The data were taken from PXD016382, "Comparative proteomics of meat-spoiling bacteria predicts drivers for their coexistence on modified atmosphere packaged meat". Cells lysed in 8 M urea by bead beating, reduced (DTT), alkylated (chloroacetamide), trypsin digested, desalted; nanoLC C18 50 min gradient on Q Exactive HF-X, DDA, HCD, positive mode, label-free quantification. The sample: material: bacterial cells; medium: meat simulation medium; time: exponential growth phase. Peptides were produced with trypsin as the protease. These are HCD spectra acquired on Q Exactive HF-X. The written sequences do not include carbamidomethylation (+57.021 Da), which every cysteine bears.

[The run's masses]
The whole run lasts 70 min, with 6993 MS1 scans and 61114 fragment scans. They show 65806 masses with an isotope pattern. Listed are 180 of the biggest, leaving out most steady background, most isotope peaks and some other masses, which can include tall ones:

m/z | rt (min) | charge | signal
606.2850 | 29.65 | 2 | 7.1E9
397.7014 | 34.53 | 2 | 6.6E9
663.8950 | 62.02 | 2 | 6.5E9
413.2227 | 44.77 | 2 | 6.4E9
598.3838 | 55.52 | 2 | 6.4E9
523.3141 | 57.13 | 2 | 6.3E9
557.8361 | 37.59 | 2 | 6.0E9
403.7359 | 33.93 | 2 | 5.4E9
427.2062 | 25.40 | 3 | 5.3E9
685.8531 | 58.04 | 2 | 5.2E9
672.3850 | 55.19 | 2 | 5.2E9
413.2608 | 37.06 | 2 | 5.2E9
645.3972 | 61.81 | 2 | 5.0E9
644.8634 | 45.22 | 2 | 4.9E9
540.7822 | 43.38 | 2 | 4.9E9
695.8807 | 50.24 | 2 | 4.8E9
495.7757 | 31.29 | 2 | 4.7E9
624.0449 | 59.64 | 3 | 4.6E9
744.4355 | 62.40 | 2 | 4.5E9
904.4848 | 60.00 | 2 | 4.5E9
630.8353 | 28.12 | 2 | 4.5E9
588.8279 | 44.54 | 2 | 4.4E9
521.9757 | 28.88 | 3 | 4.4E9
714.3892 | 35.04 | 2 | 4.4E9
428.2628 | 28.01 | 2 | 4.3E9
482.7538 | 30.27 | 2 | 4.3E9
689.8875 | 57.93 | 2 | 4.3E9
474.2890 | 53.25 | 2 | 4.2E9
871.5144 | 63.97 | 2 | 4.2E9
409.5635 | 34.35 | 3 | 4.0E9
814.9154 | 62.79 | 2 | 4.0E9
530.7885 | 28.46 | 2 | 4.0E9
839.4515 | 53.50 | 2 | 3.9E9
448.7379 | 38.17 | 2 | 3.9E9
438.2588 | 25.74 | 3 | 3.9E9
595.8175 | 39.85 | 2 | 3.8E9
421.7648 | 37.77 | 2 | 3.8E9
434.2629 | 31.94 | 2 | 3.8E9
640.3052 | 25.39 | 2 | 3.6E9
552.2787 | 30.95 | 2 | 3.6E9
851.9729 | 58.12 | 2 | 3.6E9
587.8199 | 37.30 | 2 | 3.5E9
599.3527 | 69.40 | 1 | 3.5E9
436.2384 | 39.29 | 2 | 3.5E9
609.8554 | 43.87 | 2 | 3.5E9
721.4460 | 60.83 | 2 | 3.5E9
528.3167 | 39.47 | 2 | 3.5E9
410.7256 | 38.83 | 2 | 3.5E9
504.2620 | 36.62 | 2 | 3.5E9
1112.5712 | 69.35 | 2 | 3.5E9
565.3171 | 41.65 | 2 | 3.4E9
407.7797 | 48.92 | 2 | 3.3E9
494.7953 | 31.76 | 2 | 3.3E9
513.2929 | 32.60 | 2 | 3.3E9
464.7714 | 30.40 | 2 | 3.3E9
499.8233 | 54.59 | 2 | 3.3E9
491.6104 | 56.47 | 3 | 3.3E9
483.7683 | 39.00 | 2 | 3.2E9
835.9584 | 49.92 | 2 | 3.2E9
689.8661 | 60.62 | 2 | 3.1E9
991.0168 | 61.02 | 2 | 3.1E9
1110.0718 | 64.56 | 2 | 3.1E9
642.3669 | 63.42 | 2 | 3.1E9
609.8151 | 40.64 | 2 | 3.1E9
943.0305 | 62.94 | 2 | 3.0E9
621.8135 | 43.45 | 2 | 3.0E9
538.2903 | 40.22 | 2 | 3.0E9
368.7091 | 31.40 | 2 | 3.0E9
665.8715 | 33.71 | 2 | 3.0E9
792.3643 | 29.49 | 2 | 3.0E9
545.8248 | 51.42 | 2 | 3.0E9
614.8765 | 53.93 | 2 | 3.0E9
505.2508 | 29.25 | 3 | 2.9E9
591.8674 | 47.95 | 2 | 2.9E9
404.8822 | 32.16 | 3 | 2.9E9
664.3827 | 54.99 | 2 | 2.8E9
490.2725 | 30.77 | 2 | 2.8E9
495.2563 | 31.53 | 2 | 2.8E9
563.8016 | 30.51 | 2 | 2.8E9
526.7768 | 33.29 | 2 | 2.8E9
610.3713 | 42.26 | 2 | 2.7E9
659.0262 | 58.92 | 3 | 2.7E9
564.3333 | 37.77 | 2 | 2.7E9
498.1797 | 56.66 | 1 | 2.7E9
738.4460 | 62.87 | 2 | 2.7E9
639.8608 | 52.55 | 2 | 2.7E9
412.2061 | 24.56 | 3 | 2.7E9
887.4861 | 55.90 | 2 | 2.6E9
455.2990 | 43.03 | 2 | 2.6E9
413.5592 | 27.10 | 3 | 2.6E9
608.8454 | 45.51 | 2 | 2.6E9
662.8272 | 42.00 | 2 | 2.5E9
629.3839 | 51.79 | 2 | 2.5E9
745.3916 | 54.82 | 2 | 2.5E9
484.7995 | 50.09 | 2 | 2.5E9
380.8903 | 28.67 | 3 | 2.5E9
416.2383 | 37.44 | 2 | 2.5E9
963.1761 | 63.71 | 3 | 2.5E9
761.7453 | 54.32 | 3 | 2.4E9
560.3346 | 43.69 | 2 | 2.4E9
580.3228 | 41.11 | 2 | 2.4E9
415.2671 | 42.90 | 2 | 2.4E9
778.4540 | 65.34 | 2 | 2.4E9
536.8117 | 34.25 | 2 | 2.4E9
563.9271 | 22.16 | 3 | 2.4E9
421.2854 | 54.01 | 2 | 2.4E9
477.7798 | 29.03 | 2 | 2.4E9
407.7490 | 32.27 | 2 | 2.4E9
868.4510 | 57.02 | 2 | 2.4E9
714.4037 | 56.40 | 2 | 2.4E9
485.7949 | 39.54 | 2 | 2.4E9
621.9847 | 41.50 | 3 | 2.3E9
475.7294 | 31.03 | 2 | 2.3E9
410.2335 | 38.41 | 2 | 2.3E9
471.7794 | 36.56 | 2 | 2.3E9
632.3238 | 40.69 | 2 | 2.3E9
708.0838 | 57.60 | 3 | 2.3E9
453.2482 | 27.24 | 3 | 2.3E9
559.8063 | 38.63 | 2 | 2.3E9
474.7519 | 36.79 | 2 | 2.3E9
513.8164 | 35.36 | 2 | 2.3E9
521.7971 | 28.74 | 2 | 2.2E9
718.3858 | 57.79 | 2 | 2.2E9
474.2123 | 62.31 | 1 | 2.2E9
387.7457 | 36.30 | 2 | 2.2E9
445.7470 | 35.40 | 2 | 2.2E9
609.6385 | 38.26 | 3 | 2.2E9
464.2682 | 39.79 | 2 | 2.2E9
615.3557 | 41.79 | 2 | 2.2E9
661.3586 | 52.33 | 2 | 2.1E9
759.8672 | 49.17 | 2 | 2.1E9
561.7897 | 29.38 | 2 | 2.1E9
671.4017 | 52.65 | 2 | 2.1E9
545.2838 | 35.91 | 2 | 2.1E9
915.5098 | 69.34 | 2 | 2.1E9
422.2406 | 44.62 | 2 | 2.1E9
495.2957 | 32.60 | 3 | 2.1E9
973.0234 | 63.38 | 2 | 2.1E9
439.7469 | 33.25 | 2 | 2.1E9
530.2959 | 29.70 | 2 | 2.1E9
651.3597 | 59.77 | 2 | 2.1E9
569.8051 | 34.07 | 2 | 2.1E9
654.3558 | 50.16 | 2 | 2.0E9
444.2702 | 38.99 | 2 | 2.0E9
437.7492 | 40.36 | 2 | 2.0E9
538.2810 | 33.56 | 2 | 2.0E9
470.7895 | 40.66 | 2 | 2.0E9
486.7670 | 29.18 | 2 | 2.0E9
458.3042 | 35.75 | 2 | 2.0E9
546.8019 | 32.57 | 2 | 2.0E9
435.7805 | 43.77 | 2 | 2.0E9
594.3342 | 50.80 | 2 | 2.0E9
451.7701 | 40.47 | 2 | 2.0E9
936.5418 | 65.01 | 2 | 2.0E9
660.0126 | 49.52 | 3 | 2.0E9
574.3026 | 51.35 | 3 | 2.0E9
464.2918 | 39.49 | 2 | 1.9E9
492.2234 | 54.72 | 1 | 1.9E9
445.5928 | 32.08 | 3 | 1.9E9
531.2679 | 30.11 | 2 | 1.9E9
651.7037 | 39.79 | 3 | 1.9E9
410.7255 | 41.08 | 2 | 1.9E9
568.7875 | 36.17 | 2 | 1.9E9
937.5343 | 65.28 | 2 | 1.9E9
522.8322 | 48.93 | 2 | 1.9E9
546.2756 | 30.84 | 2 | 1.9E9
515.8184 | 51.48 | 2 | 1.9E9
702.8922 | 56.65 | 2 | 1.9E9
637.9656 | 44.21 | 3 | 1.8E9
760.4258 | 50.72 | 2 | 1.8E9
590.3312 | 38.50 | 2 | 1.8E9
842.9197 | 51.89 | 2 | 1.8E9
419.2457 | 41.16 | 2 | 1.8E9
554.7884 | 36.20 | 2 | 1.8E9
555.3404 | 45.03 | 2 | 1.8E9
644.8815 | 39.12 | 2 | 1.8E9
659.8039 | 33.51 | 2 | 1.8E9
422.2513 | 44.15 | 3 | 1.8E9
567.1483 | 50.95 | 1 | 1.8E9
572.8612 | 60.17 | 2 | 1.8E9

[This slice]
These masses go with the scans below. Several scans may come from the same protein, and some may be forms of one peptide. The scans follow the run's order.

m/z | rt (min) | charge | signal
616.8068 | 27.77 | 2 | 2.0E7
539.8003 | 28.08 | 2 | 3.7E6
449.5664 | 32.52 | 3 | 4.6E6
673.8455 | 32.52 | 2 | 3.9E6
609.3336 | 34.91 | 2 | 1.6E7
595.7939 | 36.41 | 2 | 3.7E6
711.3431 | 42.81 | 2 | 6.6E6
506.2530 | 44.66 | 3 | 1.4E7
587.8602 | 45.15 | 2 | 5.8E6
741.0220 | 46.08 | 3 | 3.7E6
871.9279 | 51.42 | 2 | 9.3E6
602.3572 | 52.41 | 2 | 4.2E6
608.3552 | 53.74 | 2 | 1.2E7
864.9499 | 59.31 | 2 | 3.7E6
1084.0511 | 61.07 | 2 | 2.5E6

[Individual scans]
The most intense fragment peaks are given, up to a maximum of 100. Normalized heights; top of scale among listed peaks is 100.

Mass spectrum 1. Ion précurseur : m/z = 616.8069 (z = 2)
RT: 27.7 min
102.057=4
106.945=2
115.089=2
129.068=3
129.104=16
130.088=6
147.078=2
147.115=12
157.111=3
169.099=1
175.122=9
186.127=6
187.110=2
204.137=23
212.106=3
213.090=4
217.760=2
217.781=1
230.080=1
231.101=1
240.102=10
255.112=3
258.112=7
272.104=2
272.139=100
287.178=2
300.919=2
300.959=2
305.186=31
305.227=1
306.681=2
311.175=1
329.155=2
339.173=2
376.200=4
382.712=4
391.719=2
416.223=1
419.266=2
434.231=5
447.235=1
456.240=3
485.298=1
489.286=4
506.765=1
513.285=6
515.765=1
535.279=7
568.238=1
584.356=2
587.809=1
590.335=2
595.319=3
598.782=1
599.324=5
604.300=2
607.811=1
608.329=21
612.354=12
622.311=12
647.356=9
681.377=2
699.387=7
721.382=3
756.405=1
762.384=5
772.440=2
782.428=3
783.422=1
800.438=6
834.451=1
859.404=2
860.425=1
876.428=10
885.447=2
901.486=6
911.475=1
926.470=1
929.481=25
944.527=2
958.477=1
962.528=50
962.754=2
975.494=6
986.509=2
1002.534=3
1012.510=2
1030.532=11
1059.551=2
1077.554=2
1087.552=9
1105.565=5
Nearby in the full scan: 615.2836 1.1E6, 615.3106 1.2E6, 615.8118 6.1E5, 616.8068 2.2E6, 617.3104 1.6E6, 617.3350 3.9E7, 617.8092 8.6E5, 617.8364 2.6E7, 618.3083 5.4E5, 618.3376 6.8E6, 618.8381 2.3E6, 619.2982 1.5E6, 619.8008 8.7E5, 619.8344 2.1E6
Plausible peptides: {"EQVNDGTLSNR": "99%"}
Assigned peaks: 272.139 -> y2-NH3 | 240.102 -> b2-H2O | 876.428 -> y8 | 175.122 -> y1 | 647.356 -> y6 | 258.112 -> b2 | 975.494 -> y9 | 762.384 -> y7 | 376.200 -> y3 | 489.286 -> y4 | 102.057 -> a1 | 157.111 -> y1-H2O | 339.173 -> b3-H2O | 590.335 -> y5 | 859.404 -> y8-NH3 | 958.477 -> y9-NH3 | 416.223 -> TLSN internal | 568.238 -> b5-H2O

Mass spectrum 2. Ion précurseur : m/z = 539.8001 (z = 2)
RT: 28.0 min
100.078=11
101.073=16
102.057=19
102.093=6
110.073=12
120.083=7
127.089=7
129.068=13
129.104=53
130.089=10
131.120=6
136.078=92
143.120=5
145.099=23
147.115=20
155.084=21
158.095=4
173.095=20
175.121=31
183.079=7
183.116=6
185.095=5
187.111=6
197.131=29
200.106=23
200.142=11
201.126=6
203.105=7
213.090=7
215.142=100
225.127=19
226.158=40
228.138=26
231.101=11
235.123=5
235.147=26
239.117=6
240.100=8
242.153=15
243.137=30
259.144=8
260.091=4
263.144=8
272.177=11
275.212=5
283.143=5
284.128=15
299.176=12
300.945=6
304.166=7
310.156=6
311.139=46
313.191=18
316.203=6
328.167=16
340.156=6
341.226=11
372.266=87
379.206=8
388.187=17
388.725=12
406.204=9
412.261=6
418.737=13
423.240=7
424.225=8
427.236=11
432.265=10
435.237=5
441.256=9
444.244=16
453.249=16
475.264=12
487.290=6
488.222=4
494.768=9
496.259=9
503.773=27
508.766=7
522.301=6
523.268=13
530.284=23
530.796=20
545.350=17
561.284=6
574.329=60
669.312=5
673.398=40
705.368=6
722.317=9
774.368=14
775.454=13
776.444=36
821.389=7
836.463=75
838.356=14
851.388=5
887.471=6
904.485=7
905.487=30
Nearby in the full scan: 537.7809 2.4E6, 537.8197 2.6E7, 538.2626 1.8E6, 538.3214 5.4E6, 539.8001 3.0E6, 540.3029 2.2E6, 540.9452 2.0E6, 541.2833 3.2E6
Plausible peptides: {"EIYVSDPKK": "99%"}
Assigned peaks: 215.142 -> a2 | 136.078 -> imm Y | 372.266 -> y3 | 836.463 -> y7 | 574.329 -> y5 | 129.104 -> y1-H2O | 673.398 -> y6 | 243.137 -> b2 | 235.147 -> y4-H2O^2 | 147.115 -> y1 | 530.796 -> precursor-H2O^2 | 225.127 -> b2-H2O | 102.057 -> a1 | 388.187 -> b3-H2O | 418.737 -> y7^2 | 130.089 -> y1-NH3 | 406.204 -> b3 | 487.290 -> y4 | 275.212 -> y2

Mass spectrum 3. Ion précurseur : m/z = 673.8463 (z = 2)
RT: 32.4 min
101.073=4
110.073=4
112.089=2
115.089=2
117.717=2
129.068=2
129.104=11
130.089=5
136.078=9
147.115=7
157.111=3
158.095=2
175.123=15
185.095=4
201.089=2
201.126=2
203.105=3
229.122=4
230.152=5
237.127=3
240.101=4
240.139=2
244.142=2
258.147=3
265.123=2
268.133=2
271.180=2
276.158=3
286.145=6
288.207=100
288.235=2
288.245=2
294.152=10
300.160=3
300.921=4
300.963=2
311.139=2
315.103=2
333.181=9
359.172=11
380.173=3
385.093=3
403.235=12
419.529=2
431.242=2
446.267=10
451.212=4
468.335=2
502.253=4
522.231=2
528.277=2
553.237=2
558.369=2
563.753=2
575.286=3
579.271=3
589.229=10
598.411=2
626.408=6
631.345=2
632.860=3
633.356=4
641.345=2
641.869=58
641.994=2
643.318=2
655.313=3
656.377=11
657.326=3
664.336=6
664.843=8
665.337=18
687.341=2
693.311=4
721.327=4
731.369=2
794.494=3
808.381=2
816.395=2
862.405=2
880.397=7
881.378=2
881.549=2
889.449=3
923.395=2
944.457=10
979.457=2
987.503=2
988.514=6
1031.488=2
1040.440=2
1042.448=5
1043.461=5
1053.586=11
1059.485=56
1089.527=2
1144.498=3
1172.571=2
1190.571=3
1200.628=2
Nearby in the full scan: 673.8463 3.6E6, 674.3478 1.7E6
Plausible peptides: {"RSDVNASVDDLR": "99%"}
Assigned peaks: 288.207 -> y2 | 1059.485 -> b10 | 665.337 -> precursor-NH3^2 | 175.123 -> y1 | 403.235 -> y3 | 359.172 -> b3 | 944.457 -> b9 | 664.843 -> precursor-H2O^2 | 988.514 -> y9 | 1042.448 -> b10-NH3 | 1190.571 -> y11 | 258.147 -> ASV internal | 889.449 -> y8 | 157.111 -> y1-H2O | 158.095 -> y1-NH3 | 1172.571 -> b11 | 271.180 -> y2-NH3 | 112.089 -> imm R-NH3 | 244.142 -> b2 | 643.318 -> b6 | 240.139 -> ASV-H2O internal | 687.341 -> y6-NH3 | 1031.488 -> a10

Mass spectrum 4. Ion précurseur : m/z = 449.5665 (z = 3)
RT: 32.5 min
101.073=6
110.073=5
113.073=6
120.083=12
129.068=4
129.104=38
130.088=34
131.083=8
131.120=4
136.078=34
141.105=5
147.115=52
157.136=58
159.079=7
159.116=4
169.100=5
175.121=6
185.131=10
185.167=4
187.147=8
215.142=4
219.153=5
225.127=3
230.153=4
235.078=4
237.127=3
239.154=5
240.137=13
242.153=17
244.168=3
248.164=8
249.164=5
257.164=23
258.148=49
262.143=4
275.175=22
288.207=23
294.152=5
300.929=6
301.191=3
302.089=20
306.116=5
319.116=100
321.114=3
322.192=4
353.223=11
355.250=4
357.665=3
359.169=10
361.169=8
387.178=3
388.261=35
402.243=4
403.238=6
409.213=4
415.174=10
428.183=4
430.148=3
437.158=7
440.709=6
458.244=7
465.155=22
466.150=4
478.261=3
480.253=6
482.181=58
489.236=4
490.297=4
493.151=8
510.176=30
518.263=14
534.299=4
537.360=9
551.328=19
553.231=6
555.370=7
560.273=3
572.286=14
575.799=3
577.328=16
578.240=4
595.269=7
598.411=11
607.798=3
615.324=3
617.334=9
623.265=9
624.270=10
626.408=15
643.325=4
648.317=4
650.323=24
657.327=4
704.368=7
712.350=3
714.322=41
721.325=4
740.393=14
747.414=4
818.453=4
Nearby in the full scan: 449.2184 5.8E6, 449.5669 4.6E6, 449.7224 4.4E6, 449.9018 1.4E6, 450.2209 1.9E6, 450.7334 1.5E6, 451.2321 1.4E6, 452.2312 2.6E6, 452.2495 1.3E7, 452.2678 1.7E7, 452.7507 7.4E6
Same neutral mass as scan 3, at another charge and at about the same time. The peaks in common include scan 3's b3, b6, y1, y2 and y3.
Plausible peptides: {"RSDVNASVDDLR": "90%"}
Assigned peaks: 288.207 -> y2 | 572.286 -> b5 | 518.263 -> y4 | 359.169 -> b3 | 617.334 -> y5 | 458.244 -> b4 | 704.368 -> y6 | 175.121 -> y1 | 403.238 -> y3 | 643.325 -> b6 | 712.350 -> b7-H2O

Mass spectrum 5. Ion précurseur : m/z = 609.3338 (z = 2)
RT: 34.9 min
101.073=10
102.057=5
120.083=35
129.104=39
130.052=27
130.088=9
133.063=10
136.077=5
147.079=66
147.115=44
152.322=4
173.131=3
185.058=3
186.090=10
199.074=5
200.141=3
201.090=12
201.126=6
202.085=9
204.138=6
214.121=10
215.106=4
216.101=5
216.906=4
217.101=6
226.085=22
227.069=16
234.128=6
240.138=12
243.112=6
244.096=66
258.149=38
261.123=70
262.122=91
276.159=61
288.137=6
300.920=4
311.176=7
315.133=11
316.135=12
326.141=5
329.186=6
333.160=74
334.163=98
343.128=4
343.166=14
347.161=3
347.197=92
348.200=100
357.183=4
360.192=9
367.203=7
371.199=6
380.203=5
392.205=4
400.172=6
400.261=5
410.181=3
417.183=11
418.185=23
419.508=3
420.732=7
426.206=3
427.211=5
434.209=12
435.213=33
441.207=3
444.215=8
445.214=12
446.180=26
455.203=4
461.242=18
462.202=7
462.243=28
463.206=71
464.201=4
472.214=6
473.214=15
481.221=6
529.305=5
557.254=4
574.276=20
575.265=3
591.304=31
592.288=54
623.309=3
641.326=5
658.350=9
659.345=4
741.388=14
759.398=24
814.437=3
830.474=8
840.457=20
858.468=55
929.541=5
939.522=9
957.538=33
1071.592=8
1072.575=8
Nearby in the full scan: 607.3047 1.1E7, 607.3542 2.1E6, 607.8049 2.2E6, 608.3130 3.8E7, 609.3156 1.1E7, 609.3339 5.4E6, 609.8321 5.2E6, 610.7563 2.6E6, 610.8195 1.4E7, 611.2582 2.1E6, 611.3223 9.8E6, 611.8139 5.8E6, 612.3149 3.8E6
Plausible peptides: {"KASIEETVVNQ": "99%"}
Assigned peaks: 261.123 -> y2 | 147.079 -> y1 | 244.096 -> y2-NH3 | 858.468 -> b8 | 957.538 -> b9 | 130.052 -> y1-NH3 | 759.398 -> b7 | 840.457 -> b8-H2O | 343.166 -> y3-NH3 | 741.388 -> b7-H2O | 101.073 -> imm Q | 360.192 -> y3 | 658.350 -> b6 | 939.522 -> b9-H2O | 830.474 -> a8 | 420.732 -> b8-H2O^2 | 243.112 -> y2-H2O | 371.199 -> b7-H2O^2 | 102.057 -> imm E | 380.203 -> b7^2 | 929.541 -> a9 | 400.261 -> b4 | 529.305 -> b5 | 641.326 -> b6-NH3 | 200.141 -> b2

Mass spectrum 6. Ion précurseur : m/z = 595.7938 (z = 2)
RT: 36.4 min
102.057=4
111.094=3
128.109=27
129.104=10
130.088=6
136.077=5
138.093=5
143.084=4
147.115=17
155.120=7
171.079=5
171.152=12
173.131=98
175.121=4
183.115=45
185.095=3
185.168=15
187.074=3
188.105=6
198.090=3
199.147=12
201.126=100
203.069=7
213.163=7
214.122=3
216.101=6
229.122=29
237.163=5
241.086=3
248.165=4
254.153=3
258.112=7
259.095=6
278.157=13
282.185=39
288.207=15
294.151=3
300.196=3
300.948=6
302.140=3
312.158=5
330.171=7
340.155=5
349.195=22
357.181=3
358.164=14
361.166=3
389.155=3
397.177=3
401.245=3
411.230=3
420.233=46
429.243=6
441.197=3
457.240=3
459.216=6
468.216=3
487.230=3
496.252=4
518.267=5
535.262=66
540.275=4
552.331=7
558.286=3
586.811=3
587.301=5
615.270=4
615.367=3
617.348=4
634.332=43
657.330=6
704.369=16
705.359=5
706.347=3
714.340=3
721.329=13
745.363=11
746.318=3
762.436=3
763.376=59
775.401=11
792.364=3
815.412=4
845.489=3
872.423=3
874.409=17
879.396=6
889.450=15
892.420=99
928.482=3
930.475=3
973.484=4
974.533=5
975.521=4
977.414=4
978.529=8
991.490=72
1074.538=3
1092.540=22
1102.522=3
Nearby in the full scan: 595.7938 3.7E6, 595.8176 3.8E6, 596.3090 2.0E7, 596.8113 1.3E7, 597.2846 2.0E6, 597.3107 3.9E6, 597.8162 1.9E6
Compared with scan 4, the neutral mass is about 156.10 Da lighter. Shared peaks include that scan's y1, y2, y4 and y6. Moved by the same mass: that scan's b3 to 203.069 (b2 here), b4 to 302.140 (b3 here).
Plausible peptides: {"SDVNASVDDLR": "90%"}
Assigned peaks: 704.369 -> y6 | 288.207 -> y2 | 889.450 -> y8 | 775.401 -> y7 | 203.069 -> b2 | 518.267 -> y4 | 175.121 -> y1 | 872.423 -> y8-NH3 | 302.140 -> b3

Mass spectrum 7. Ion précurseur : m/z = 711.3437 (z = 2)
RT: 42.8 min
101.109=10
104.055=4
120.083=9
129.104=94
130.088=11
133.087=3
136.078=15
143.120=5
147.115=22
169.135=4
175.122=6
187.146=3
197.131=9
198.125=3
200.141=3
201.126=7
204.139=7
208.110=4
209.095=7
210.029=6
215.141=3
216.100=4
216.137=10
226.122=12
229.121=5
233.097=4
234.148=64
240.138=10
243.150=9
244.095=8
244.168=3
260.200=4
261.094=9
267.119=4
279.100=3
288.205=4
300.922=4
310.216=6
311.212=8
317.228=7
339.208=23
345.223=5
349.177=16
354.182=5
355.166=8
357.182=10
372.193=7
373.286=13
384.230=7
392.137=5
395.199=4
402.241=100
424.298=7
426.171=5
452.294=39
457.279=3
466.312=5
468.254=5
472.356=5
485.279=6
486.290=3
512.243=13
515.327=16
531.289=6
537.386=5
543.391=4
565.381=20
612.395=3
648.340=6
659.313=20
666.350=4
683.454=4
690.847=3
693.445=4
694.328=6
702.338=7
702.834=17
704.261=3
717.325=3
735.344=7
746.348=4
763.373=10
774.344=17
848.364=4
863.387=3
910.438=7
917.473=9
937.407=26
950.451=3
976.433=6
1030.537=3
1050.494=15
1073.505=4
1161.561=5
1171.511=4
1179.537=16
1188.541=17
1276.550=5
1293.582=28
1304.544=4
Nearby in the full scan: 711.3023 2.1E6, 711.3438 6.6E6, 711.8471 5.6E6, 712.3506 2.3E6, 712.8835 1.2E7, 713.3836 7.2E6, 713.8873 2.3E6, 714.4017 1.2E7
Plausible peptides: {"KNELYDFYDSK": "99%"}
Assigned peaks: 129.104 -> y1-H2O | 234.148 -> y2 | 1293.582 -> y10 | 937.407 -> y7 | 147.115 -> y1 | 659.313 -> y5 | 1188.541 -> b9 | 702.834 -> precursor-NH3^2 | 774.344 -> y6 | 349.177 -> y3 | 1179.537 -> y9 | 136.078 -> imm Y | 1050.494 -> y8 | 512.243 -> y4 | 226.122 -> b2-NH3 | 130.088 -> y1-NH3 | 216.137 -> y2-H2O | 357.182 -> NEL internal | 763.373 -> b6 | 101.109 -> a1 | 243.150 -> b2 | 120.083 -> imm F | 355.166 -> b3-NH3 | 372.193 -> b3 | 702.338 -> precursor-H2O^2 | 910.438 -> b7 | 648.340 -> b5 | 485.279 -> b4 | 426.171 -> YDF internal | 468.254 -> b4-NH3 | 354.182 -> b3-H2O | 1276.550 -> y10-NH3 | 1073.505 -> b8 | 746.348 -> b6-NH3 | 1171.511 -> b9-NH3

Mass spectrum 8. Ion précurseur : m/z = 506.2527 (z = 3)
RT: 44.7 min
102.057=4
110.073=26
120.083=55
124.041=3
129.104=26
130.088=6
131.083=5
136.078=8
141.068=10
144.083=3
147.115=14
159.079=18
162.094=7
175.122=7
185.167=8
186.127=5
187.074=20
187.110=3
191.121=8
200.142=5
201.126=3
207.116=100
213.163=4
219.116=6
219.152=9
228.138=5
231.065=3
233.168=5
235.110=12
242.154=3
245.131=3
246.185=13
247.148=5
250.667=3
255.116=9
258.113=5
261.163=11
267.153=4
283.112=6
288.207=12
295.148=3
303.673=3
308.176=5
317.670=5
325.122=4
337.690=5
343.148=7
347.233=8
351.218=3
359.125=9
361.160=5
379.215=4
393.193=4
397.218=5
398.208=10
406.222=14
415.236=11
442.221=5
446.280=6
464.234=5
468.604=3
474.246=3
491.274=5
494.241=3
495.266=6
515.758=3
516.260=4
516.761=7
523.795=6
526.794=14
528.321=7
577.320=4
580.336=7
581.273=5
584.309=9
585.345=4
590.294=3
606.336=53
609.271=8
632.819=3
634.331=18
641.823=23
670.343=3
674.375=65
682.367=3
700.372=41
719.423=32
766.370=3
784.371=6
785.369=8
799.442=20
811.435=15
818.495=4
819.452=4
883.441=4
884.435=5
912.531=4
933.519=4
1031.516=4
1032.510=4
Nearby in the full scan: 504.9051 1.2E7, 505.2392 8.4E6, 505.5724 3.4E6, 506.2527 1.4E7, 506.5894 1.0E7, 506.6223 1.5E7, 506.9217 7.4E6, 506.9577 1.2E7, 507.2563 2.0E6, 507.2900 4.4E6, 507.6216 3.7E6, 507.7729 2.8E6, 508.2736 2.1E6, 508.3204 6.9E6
Plausible peptides: {"SFDDAGLHPLAMSR": "99%"}
Assigned peaks: 207.116 -> a2 | 674.375 -> y6 | 120.083 -> imm F | 110.073 -> imm H | 641.823 -> y12^2 | 811.435 -> y7 | 526.794 -> y10^2 | 406.222 -> y7^2 | 235.110 -> b2 | 359.125 -> DDAG internal | 584.309 -> y11^2 | 175.122 -> y1 | 491.274 -> y9^2 | 464.234 -> y4 | 337.690 -> y6^2 | 397.218 -> y7-H2O^2 | 308.176 -> GLH internal | 393.193 -> y3 | 577.320 -> y5 | 379.215 -> AGLH internal | 245.131 -> y2-NH3 | 632.819 -> y12-H2O^2 | 242.154 -> AGL internal
Further peaks fit a co-eluting peptide: KTANIGDVIVCTVK/3 at m/z 506.62, with 147.115 -> y1 | 246.185 -> y2 | 347.233 -> y3 | 415.236 -> b4 | 528.321 -> b5 | 585.345 -> b6 | 606.336 -> y5 | 700.372 -> b7 | 719.423 -> y6 | 799.442 -> b8 | 818.495 -> y7 | 912.531 -> b9 | 933.519 -> y8

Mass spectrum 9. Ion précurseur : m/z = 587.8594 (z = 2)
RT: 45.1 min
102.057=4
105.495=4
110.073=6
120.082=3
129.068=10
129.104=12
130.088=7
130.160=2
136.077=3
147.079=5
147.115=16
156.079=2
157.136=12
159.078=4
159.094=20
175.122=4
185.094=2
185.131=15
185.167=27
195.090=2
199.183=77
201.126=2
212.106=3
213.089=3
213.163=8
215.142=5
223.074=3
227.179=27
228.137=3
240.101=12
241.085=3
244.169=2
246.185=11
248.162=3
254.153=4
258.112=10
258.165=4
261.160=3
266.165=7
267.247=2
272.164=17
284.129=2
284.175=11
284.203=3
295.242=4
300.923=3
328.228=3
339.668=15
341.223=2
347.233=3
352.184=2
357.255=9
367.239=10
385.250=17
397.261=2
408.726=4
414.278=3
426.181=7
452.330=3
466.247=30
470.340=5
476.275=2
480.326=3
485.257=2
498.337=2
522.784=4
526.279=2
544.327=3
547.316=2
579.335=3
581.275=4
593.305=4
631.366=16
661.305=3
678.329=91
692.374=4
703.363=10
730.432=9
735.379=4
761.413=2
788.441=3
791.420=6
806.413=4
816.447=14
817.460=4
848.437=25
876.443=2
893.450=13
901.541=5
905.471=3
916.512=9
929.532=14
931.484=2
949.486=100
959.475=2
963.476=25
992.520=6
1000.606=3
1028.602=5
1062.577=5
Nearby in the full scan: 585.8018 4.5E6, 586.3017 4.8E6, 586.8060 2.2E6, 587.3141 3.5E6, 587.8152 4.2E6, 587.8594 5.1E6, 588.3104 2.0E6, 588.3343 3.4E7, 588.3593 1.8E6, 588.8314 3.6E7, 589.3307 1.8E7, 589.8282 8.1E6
Plausible peptides: unassigned

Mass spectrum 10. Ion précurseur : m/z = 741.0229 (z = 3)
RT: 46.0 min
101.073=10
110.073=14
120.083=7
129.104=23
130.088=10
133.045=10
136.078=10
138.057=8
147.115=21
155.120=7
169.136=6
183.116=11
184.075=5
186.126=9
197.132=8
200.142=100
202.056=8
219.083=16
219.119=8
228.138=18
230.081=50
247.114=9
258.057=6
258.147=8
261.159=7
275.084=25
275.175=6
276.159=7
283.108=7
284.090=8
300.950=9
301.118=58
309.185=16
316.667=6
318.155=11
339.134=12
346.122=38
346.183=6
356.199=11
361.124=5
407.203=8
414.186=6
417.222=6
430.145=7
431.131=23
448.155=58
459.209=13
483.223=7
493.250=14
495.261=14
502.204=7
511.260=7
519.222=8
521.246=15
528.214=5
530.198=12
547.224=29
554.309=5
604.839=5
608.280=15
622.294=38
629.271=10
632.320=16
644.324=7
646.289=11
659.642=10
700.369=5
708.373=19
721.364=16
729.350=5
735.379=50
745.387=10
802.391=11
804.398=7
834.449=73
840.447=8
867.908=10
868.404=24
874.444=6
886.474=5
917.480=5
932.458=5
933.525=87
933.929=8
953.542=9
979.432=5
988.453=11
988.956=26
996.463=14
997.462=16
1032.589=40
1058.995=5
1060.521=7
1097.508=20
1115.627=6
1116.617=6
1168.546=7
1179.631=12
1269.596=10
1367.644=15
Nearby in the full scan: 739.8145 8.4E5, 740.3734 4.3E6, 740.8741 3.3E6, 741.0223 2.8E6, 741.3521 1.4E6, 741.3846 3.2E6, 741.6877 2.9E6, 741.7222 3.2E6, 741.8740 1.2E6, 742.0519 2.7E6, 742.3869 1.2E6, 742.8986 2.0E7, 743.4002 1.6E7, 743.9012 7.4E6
Plausible peptides: {"NIQMMHVGSYADEIHSFNK": "95%"}
Assigned peaks: 200.142 -> a2 | 988.956 -> y17-NH3^2 | 129.104 -> y1-H2O | 147.115 -> y1 | 228.138 -> b2 | 997.462 -> y17^2 | 632.320 -> y5 | 608.280 -> b11-NH3^2 | 1367.644 -> y12 | 110.073 -> imm H | 495.261 -> y4 | 356.199 -> b3 | 802.391 -> y14^2 | 988.453 -> y17-H2O^2 | 136.078 -> imm Y | 101.073 -> imm Q | 130.088 -> y1-NH3 | 867.908 -> y15^2 | 261.159 -> y2 | 1060.521 -> y9 | 120.083 -> imm F | 874.444 -> y7 | 316.667 -> y5^2 | 528.214 -> QMMH internal
Further peaks fit a co-eluting peptide: CNALGKPVITATQM[Oxidation]LDSMQK/3 at m/z 741.38, with 275.084 -> b2 | 275.175 -> y2 | 346.122 -> b3 | 459.209 -> b4 | 493.250 -> y4 | 644.324 -> b6 | 721.364 -> y6 | 840.447 -> b8 | 868.404 -> y7 | 953.542 -> b9 | 996.463 -> y8 | 1097.508 -> y9 | 1168.546 -> y10 | 1269.596 -> y11

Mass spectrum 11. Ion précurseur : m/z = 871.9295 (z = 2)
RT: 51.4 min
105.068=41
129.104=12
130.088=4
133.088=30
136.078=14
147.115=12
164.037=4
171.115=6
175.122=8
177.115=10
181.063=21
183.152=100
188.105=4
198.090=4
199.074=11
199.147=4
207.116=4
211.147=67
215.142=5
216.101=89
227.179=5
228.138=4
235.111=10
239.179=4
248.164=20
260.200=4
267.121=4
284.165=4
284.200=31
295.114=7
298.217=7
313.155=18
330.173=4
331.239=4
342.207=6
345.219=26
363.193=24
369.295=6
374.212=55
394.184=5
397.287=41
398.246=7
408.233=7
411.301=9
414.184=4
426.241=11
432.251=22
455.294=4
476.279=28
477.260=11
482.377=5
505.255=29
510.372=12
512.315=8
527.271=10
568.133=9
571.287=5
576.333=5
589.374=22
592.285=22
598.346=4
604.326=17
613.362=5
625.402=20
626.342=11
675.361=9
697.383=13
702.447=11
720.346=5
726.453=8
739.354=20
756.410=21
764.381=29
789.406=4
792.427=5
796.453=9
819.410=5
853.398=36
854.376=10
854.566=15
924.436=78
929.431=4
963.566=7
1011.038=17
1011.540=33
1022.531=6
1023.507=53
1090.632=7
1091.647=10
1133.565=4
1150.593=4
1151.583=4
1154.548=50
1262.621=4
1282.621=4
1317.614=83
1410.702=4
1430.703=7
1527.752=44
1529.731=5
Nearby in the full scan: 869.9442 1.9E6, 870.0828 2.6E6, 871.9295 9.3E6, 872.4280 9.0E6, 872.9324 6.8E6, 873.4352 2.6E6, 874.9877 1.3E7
Plausible peptides: {"SQPIYMVANFCSPTK": "99%"}
Assigned peaks: 183.152 -> PI-CO internal | 216.101 -> b2 | 1317.614 -> y11 | 924.436 -> y8 | 211.147 -> PI internal | 374.212 -> PIY internal | 1023.507 -> y9 | 1154.548 -> y10 | 1527.752 -> y13 | 853.398 -> y7 | 505.255 -> PIYM internal | 764.381 -> y13^2 | 345.219 -> y3 | 432.251 -> y4 | 592.285 -> y5 | 739.354 -> y6 | 248.164 -> y2 | 313.155 -> b3 | 604.326 -> PIYMV internal | 136.078 -> imm Y | 129.104 -> y1-H2O | 147.115 -> y1 | 426.241 -> b4 | 199.074 -> b2-NH3 | 675.361 -> PIYMVA internal | 295.114 -> YM internal | 1430.703 -> y12 | 398.246 -> a4 | 408.233 -> b4-H2O | 171.115 -> VA internal | 720.346 -> b6 | 394.184 -> YMV internal | 819.410 -> b7 | 267.121 -> YM-CO internal | 130.088 -> y1-NH3 | 188.105 -> a2 | 1133.565 -> b10-H2O | 198.090 -> b2-H2O

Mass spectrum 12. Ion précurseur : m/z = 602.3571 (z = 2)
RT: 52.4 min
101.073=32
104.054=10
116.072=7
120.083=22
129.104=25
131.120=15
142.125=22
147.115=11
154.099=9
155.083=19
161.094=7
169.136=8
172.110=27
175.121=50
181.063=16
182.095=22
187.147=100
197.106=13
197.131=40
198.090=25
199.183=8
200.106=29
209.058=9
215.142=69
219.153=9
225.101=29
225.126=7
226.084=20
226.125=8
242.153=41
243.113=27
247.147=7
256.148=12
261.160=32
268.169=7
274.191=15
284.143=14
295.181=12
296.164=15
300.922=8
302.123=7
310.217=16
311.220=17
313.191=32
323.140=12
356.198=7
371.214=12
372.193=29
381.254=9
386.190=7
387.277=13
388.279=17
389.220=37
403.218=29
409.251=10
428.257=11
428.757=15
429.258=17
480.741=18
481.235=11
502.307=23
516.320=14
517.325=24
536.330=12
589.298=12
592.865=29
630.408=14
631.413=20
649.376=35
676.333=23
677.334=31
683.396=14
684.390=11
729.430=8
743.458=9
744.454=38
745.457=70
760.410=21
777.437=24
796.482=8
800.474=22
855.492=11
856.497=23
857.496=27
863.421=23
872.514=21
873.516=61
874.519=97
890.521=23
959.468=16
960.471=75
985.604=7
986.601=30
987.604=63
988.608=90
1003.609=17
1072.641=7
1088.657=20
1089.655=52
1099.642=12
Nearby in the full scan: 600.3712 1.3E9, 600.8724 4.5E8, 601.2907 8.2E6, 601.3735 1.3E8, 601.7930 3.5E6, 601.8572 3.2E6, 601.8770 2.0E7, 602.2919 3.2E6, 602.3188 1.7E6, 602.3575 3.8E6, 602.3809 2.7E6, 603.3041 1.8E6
Plausible peptides: {"QALLQFIQNK via the M+1 peak": "99%"}
Assigned peaks: 389.220 -> y3 | 649.376 -> y5 | 313.191 -> b3 | 101.073 -> a1 | 261.160 -> y2 | 372.193 -> y3-NH3 | 200.106 -> b2 | 172.110 -> a2 | 129.104 -> y1-H2O | 777.437 -> y6 | 502.307 -> y4 | 890.521 -> y7 | 120.083 -> imm F | 182.095 -> b2-H2O | 760.410 -> y6-NH3 | 1003.609 -> y8 | 296.164 -> b3-NH3 | 683.396 -> b6-H2O | 536.330 -> b5-H2O | 295.181 -> b3-H2O | 147.115 -> y1 | 409.251 -> b4-NH3 | 796.482 -> b7-H2O | 356.198 -> IQN internal

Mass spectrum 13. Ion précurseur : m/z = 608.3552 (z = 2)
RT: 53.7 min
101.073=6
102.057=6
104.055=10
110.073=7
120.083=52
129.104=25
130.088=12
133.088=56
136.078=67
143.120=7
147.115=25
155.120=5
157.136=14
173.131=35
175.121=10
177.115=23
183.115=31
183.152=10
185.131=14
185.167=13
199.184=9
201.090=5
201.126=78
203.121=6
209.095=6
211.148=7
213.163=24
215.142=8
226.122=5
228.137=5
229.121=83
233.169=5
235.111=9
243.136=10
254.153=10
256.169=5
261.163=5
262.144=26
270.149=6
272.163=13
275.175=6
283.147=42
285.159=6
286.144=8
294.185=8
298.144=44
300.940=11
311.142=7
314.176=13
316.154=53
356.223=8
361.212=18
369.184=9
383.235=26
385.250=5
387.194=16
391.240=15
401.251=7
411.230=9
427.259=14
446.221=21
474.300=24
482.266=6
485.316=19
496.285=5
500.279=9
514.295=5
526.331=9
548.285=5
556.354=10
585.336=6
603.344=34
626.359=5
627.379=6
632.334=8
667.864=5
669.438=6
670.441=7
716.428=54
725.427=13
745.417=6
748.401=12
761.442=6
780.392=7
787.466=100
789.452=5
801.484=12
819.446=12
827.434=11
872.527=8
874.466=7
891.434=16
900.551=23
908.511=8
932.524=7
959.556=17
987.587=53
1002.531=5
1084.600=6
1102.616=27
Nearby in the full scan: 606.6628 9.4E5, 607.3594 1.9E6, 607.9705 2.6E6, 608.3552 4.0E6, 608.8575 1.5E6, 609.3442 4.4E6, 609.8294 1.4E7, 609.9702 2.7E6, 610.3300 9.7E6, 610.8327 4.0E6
Plausible peptides: {"LDSLAIELVDK": "99%"}
Assigned peaks: 787.466 -> y7 | 229.121 -> b2 | 201.126 -> a2 | 716.428 -> y6 | 316.154 -> b3 | 987.587 -> y9 | 298.144 -> b3-H2O | 603.344 -> y5 | 1102.616 -> y10 | 262.144 -> y2 | 129.104 -> y1-H2O | 147.115 -> y1 | 213.163 -> LV internal | 474.300 -> y4 | 900.551 -> y8 | 361.212 -> y3 | 387.194 -> DSLA internal | 427.259 -> LAIE internal | 157.136 -> LA-CO internal | 185.131 -> LA internal | 272.163 -> SLA internal | 314.176 -> AIE internal | 185.167 -> LV-CO internal | 130.088 -> y1-NH3 | 243.136 -> IE internal | 254.153 -> SLA-H2O internal | 500.279 -> b5 | 411.230 -> b4-H2O | 215.142 -> IE-CO internal | 356.223 -> IEL internal | 102.057 -> imm E | 482.266 -> b5-H2O | 585.336 -> y5-H2O | 1084.600 -> y10-H2O | 385.250 -> SLAI internal
Further peaks fit a co-eluting peptide: KPIADTVVQEIEAEGVK/3 at m/z 609.34, with 626.359 -> b6 | 632.334 -> y6 | 725.427 -> b7 | 745.417 -> y7 | 874.466 -> y8 | 1002.531 -> y9

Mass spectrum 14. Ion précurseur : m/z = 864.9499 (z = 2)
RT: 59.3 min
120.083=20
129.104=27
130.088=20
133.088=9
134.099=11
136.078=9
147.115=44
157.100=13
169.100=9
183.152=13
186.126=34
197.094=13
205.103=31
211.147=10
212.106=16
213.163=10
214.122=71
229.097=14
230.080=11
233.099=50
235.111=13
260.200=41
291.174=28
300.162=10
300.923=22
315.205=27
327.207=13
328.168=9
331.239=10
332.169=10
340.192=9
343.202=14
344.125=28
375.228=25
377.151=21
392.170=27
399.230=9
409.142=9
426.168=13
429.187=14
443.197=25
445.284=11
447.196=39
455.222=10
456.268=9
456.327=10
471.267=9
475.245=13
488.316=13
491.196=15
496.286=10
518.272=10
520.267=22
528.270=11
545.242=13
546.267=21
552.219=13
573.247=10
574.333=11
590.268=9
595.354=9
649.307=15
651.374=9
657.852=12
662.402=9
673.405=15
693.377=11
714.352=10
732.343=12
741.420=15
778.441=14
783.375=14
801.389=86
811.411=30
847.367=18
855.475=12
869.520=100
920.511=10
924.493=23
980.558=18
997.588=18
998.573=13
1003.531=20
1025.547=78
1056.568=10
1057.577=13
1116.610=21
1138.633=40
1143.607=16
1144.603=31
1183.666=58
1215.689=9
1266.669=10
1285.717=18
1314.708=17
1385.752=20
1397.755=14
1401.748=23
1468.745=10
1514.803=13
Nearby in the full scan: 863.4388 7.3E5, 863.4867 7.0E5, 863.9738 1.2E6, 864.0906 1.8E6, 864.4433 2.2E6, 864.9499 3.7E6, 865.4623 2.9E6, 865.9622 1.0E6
Plausible peptides: {"VNNDFITLCYIDLK via the M+1 peak": "99%"}
Assigned peaks: 1025.547 -> y8 | 214.122 -> b2 | 147.115 -> y1 | 260.200 -> y2 | 1138.633 -> y9 | 186.126 -> a2 | 811.411 -> y6 | 344.125 -> NND internal | 129.104 -> y1-H2O | 443.197 -> b4 | 375.228 -> y3 | 924.493 -> y7 | 377.151 -> NDF internal | 120.083 -> imm F | 130.088 -> y1-NH3 | 1285.717 -> y10 | 491.196 -> NNDF internal | 552.219 -> CYID internal | 197.094 -> b2-NH3 | 488.316 -> y4 | 426.168 -> b4-NH3 | 651.374 -> y5 | 328.168 -> b3 | 590.268 -> b5 | 136.078 -> imm Y

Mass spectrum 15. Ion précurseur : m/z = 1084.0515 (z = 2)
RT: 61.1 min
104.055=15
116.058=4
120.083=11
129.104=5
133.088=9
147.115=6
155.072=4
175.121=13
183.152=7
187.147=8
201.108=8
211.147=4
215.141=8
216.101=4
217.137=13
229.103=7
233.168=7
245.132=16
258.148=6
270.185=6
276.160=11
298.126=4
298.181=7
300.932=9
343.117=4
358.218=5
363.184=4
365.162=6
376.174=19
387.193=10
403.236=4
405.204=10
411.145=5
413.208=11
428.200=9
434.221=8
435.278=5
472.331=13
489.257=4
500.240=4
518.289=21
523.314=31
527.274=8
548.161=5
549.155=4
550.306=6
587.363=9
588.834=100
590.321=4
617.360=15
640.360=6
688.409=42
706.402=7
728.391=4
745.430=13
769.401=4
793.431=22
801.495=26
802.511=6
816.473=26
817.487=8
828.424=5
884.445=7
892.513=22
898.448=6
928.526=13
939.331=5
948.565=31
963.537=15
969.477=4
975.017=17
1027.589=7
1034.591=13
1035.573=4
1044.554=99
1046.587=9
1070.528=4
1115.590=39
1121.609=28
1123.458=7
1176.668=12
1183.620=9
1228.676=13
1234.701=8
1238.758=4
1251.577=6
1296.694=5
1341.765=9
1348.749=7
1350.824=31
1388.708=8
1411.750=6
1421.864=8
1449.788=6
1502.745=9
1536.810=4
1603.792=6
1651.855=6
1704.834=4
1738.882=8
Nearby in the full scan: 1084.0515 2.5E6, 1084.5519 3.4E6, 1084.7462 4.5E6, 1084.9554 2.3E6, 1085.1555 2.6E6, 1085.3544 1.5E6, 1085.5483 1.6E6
Plausible peptides: {"MSPLSDSTNLSAAVSGVDLFR": "99%"}
Assigned peaks: 1121.609 -> y11 | 793.431 -> y7 | 975.017 -> y19^2 | 104.055 -> imm M | 963.537 -> y9 | 175.121 -> y1 | 120.083 -> imm F | 1234.701 -> y12 | 1738.882 -> y17 | 1348.749 -> y13 | 706.402 -> y6 | 1449.788 -> y14 | 550.306 -> y4 | 1651.855 -> y16 | 435.278 -> y3 | 298.126 -> b3-H2O | 1536.810 -> y15

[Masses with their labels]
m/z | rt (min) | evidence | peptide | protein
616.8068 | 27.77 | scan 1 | EQVNDGTLSNR | Glycosyl hydrolase family 8 (A0A7Z8D0F1)
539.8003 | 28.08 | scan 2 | EIYVSDPKK | GyrI-like small molecule binding domain-containing protein (A0A7Z8CZ32)
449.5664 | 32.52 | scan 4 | RSDVNASVDDLR | Glycosyl hydrolase family 8 (A0A7Z8D0F1)
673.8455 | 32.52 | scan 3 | RSDVNASVDDLR | Glycosyl hydrolase family 8 (A0A7Z8D0F1)
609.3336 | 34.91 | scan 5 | KASIEETVVNQ | nhaC
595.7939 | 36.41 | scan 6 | SDVNASVDDLR | Glycosyl hydrolase family 8 (A0A7Z8D0F1)
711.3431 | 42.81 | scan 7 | KNELYDFYDSK | Glycosyl hydrolase family 8 (A0A7Z8D0F1)
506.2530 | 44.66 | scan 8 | SFDDAGLHPLAMSR | nhaC
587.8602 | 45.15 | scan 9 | unlabelled | -
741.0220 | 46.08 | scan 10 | NIQMMHVGSYADEIHSFNK | GyrI-like small molecule binding domain-containing protein (A0A7Z8CZ32)
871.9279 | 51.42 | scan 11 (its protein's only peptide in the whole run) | SQPIYMVANFCSPTK | CxxH/CxxC protein (A0AAW8RBP8) (rests on one peptide)
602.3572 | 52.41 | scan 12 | QALLQFIQNK via the M+1 peak | Glycosyl hydrolase family 8 (A0A7Z8D0F1)
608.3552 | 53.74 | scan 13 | LDSLAIELVDK | GyrI-like small molecule binding domain-containing protein (A0A7Z8CZ32)
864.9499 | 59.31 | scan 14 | VNNDFITLCYIDLK via the M+1 peak | Glycosyl hydrolase family 8 (A0A7Z8D0F1)
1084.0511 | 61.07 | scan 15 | MSPLSDSTNLSAAVSGVDLFR | nhaC

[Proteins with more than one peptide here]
- Scans 1, 3, 4, 6, 7, 12 and 14: 6 peptides of Glycosyl hydrolase family 8 (CKN69_04595, A0A7Z8D0F1). These scans cover residues 66-75, 150-161, 196-206, 209-222 and 299-309 of its 387 residues.
- Scans 2, 10 and 13: 3 peptides of GyrI-like small molecule binding domain-containing protein (CKN69_07550, A0A7Z8CZ32). These scans cover residues 124-134, 145-163 and 182-190 of its 205 residues.
- Scans 5, 8 and 15: 3 peptides of Na+/H+ antiporter NhaC (nhaC, A0AAW8R4T2). These scans cover residues 164-184, 381-394 and 458-468 of its 468 residues.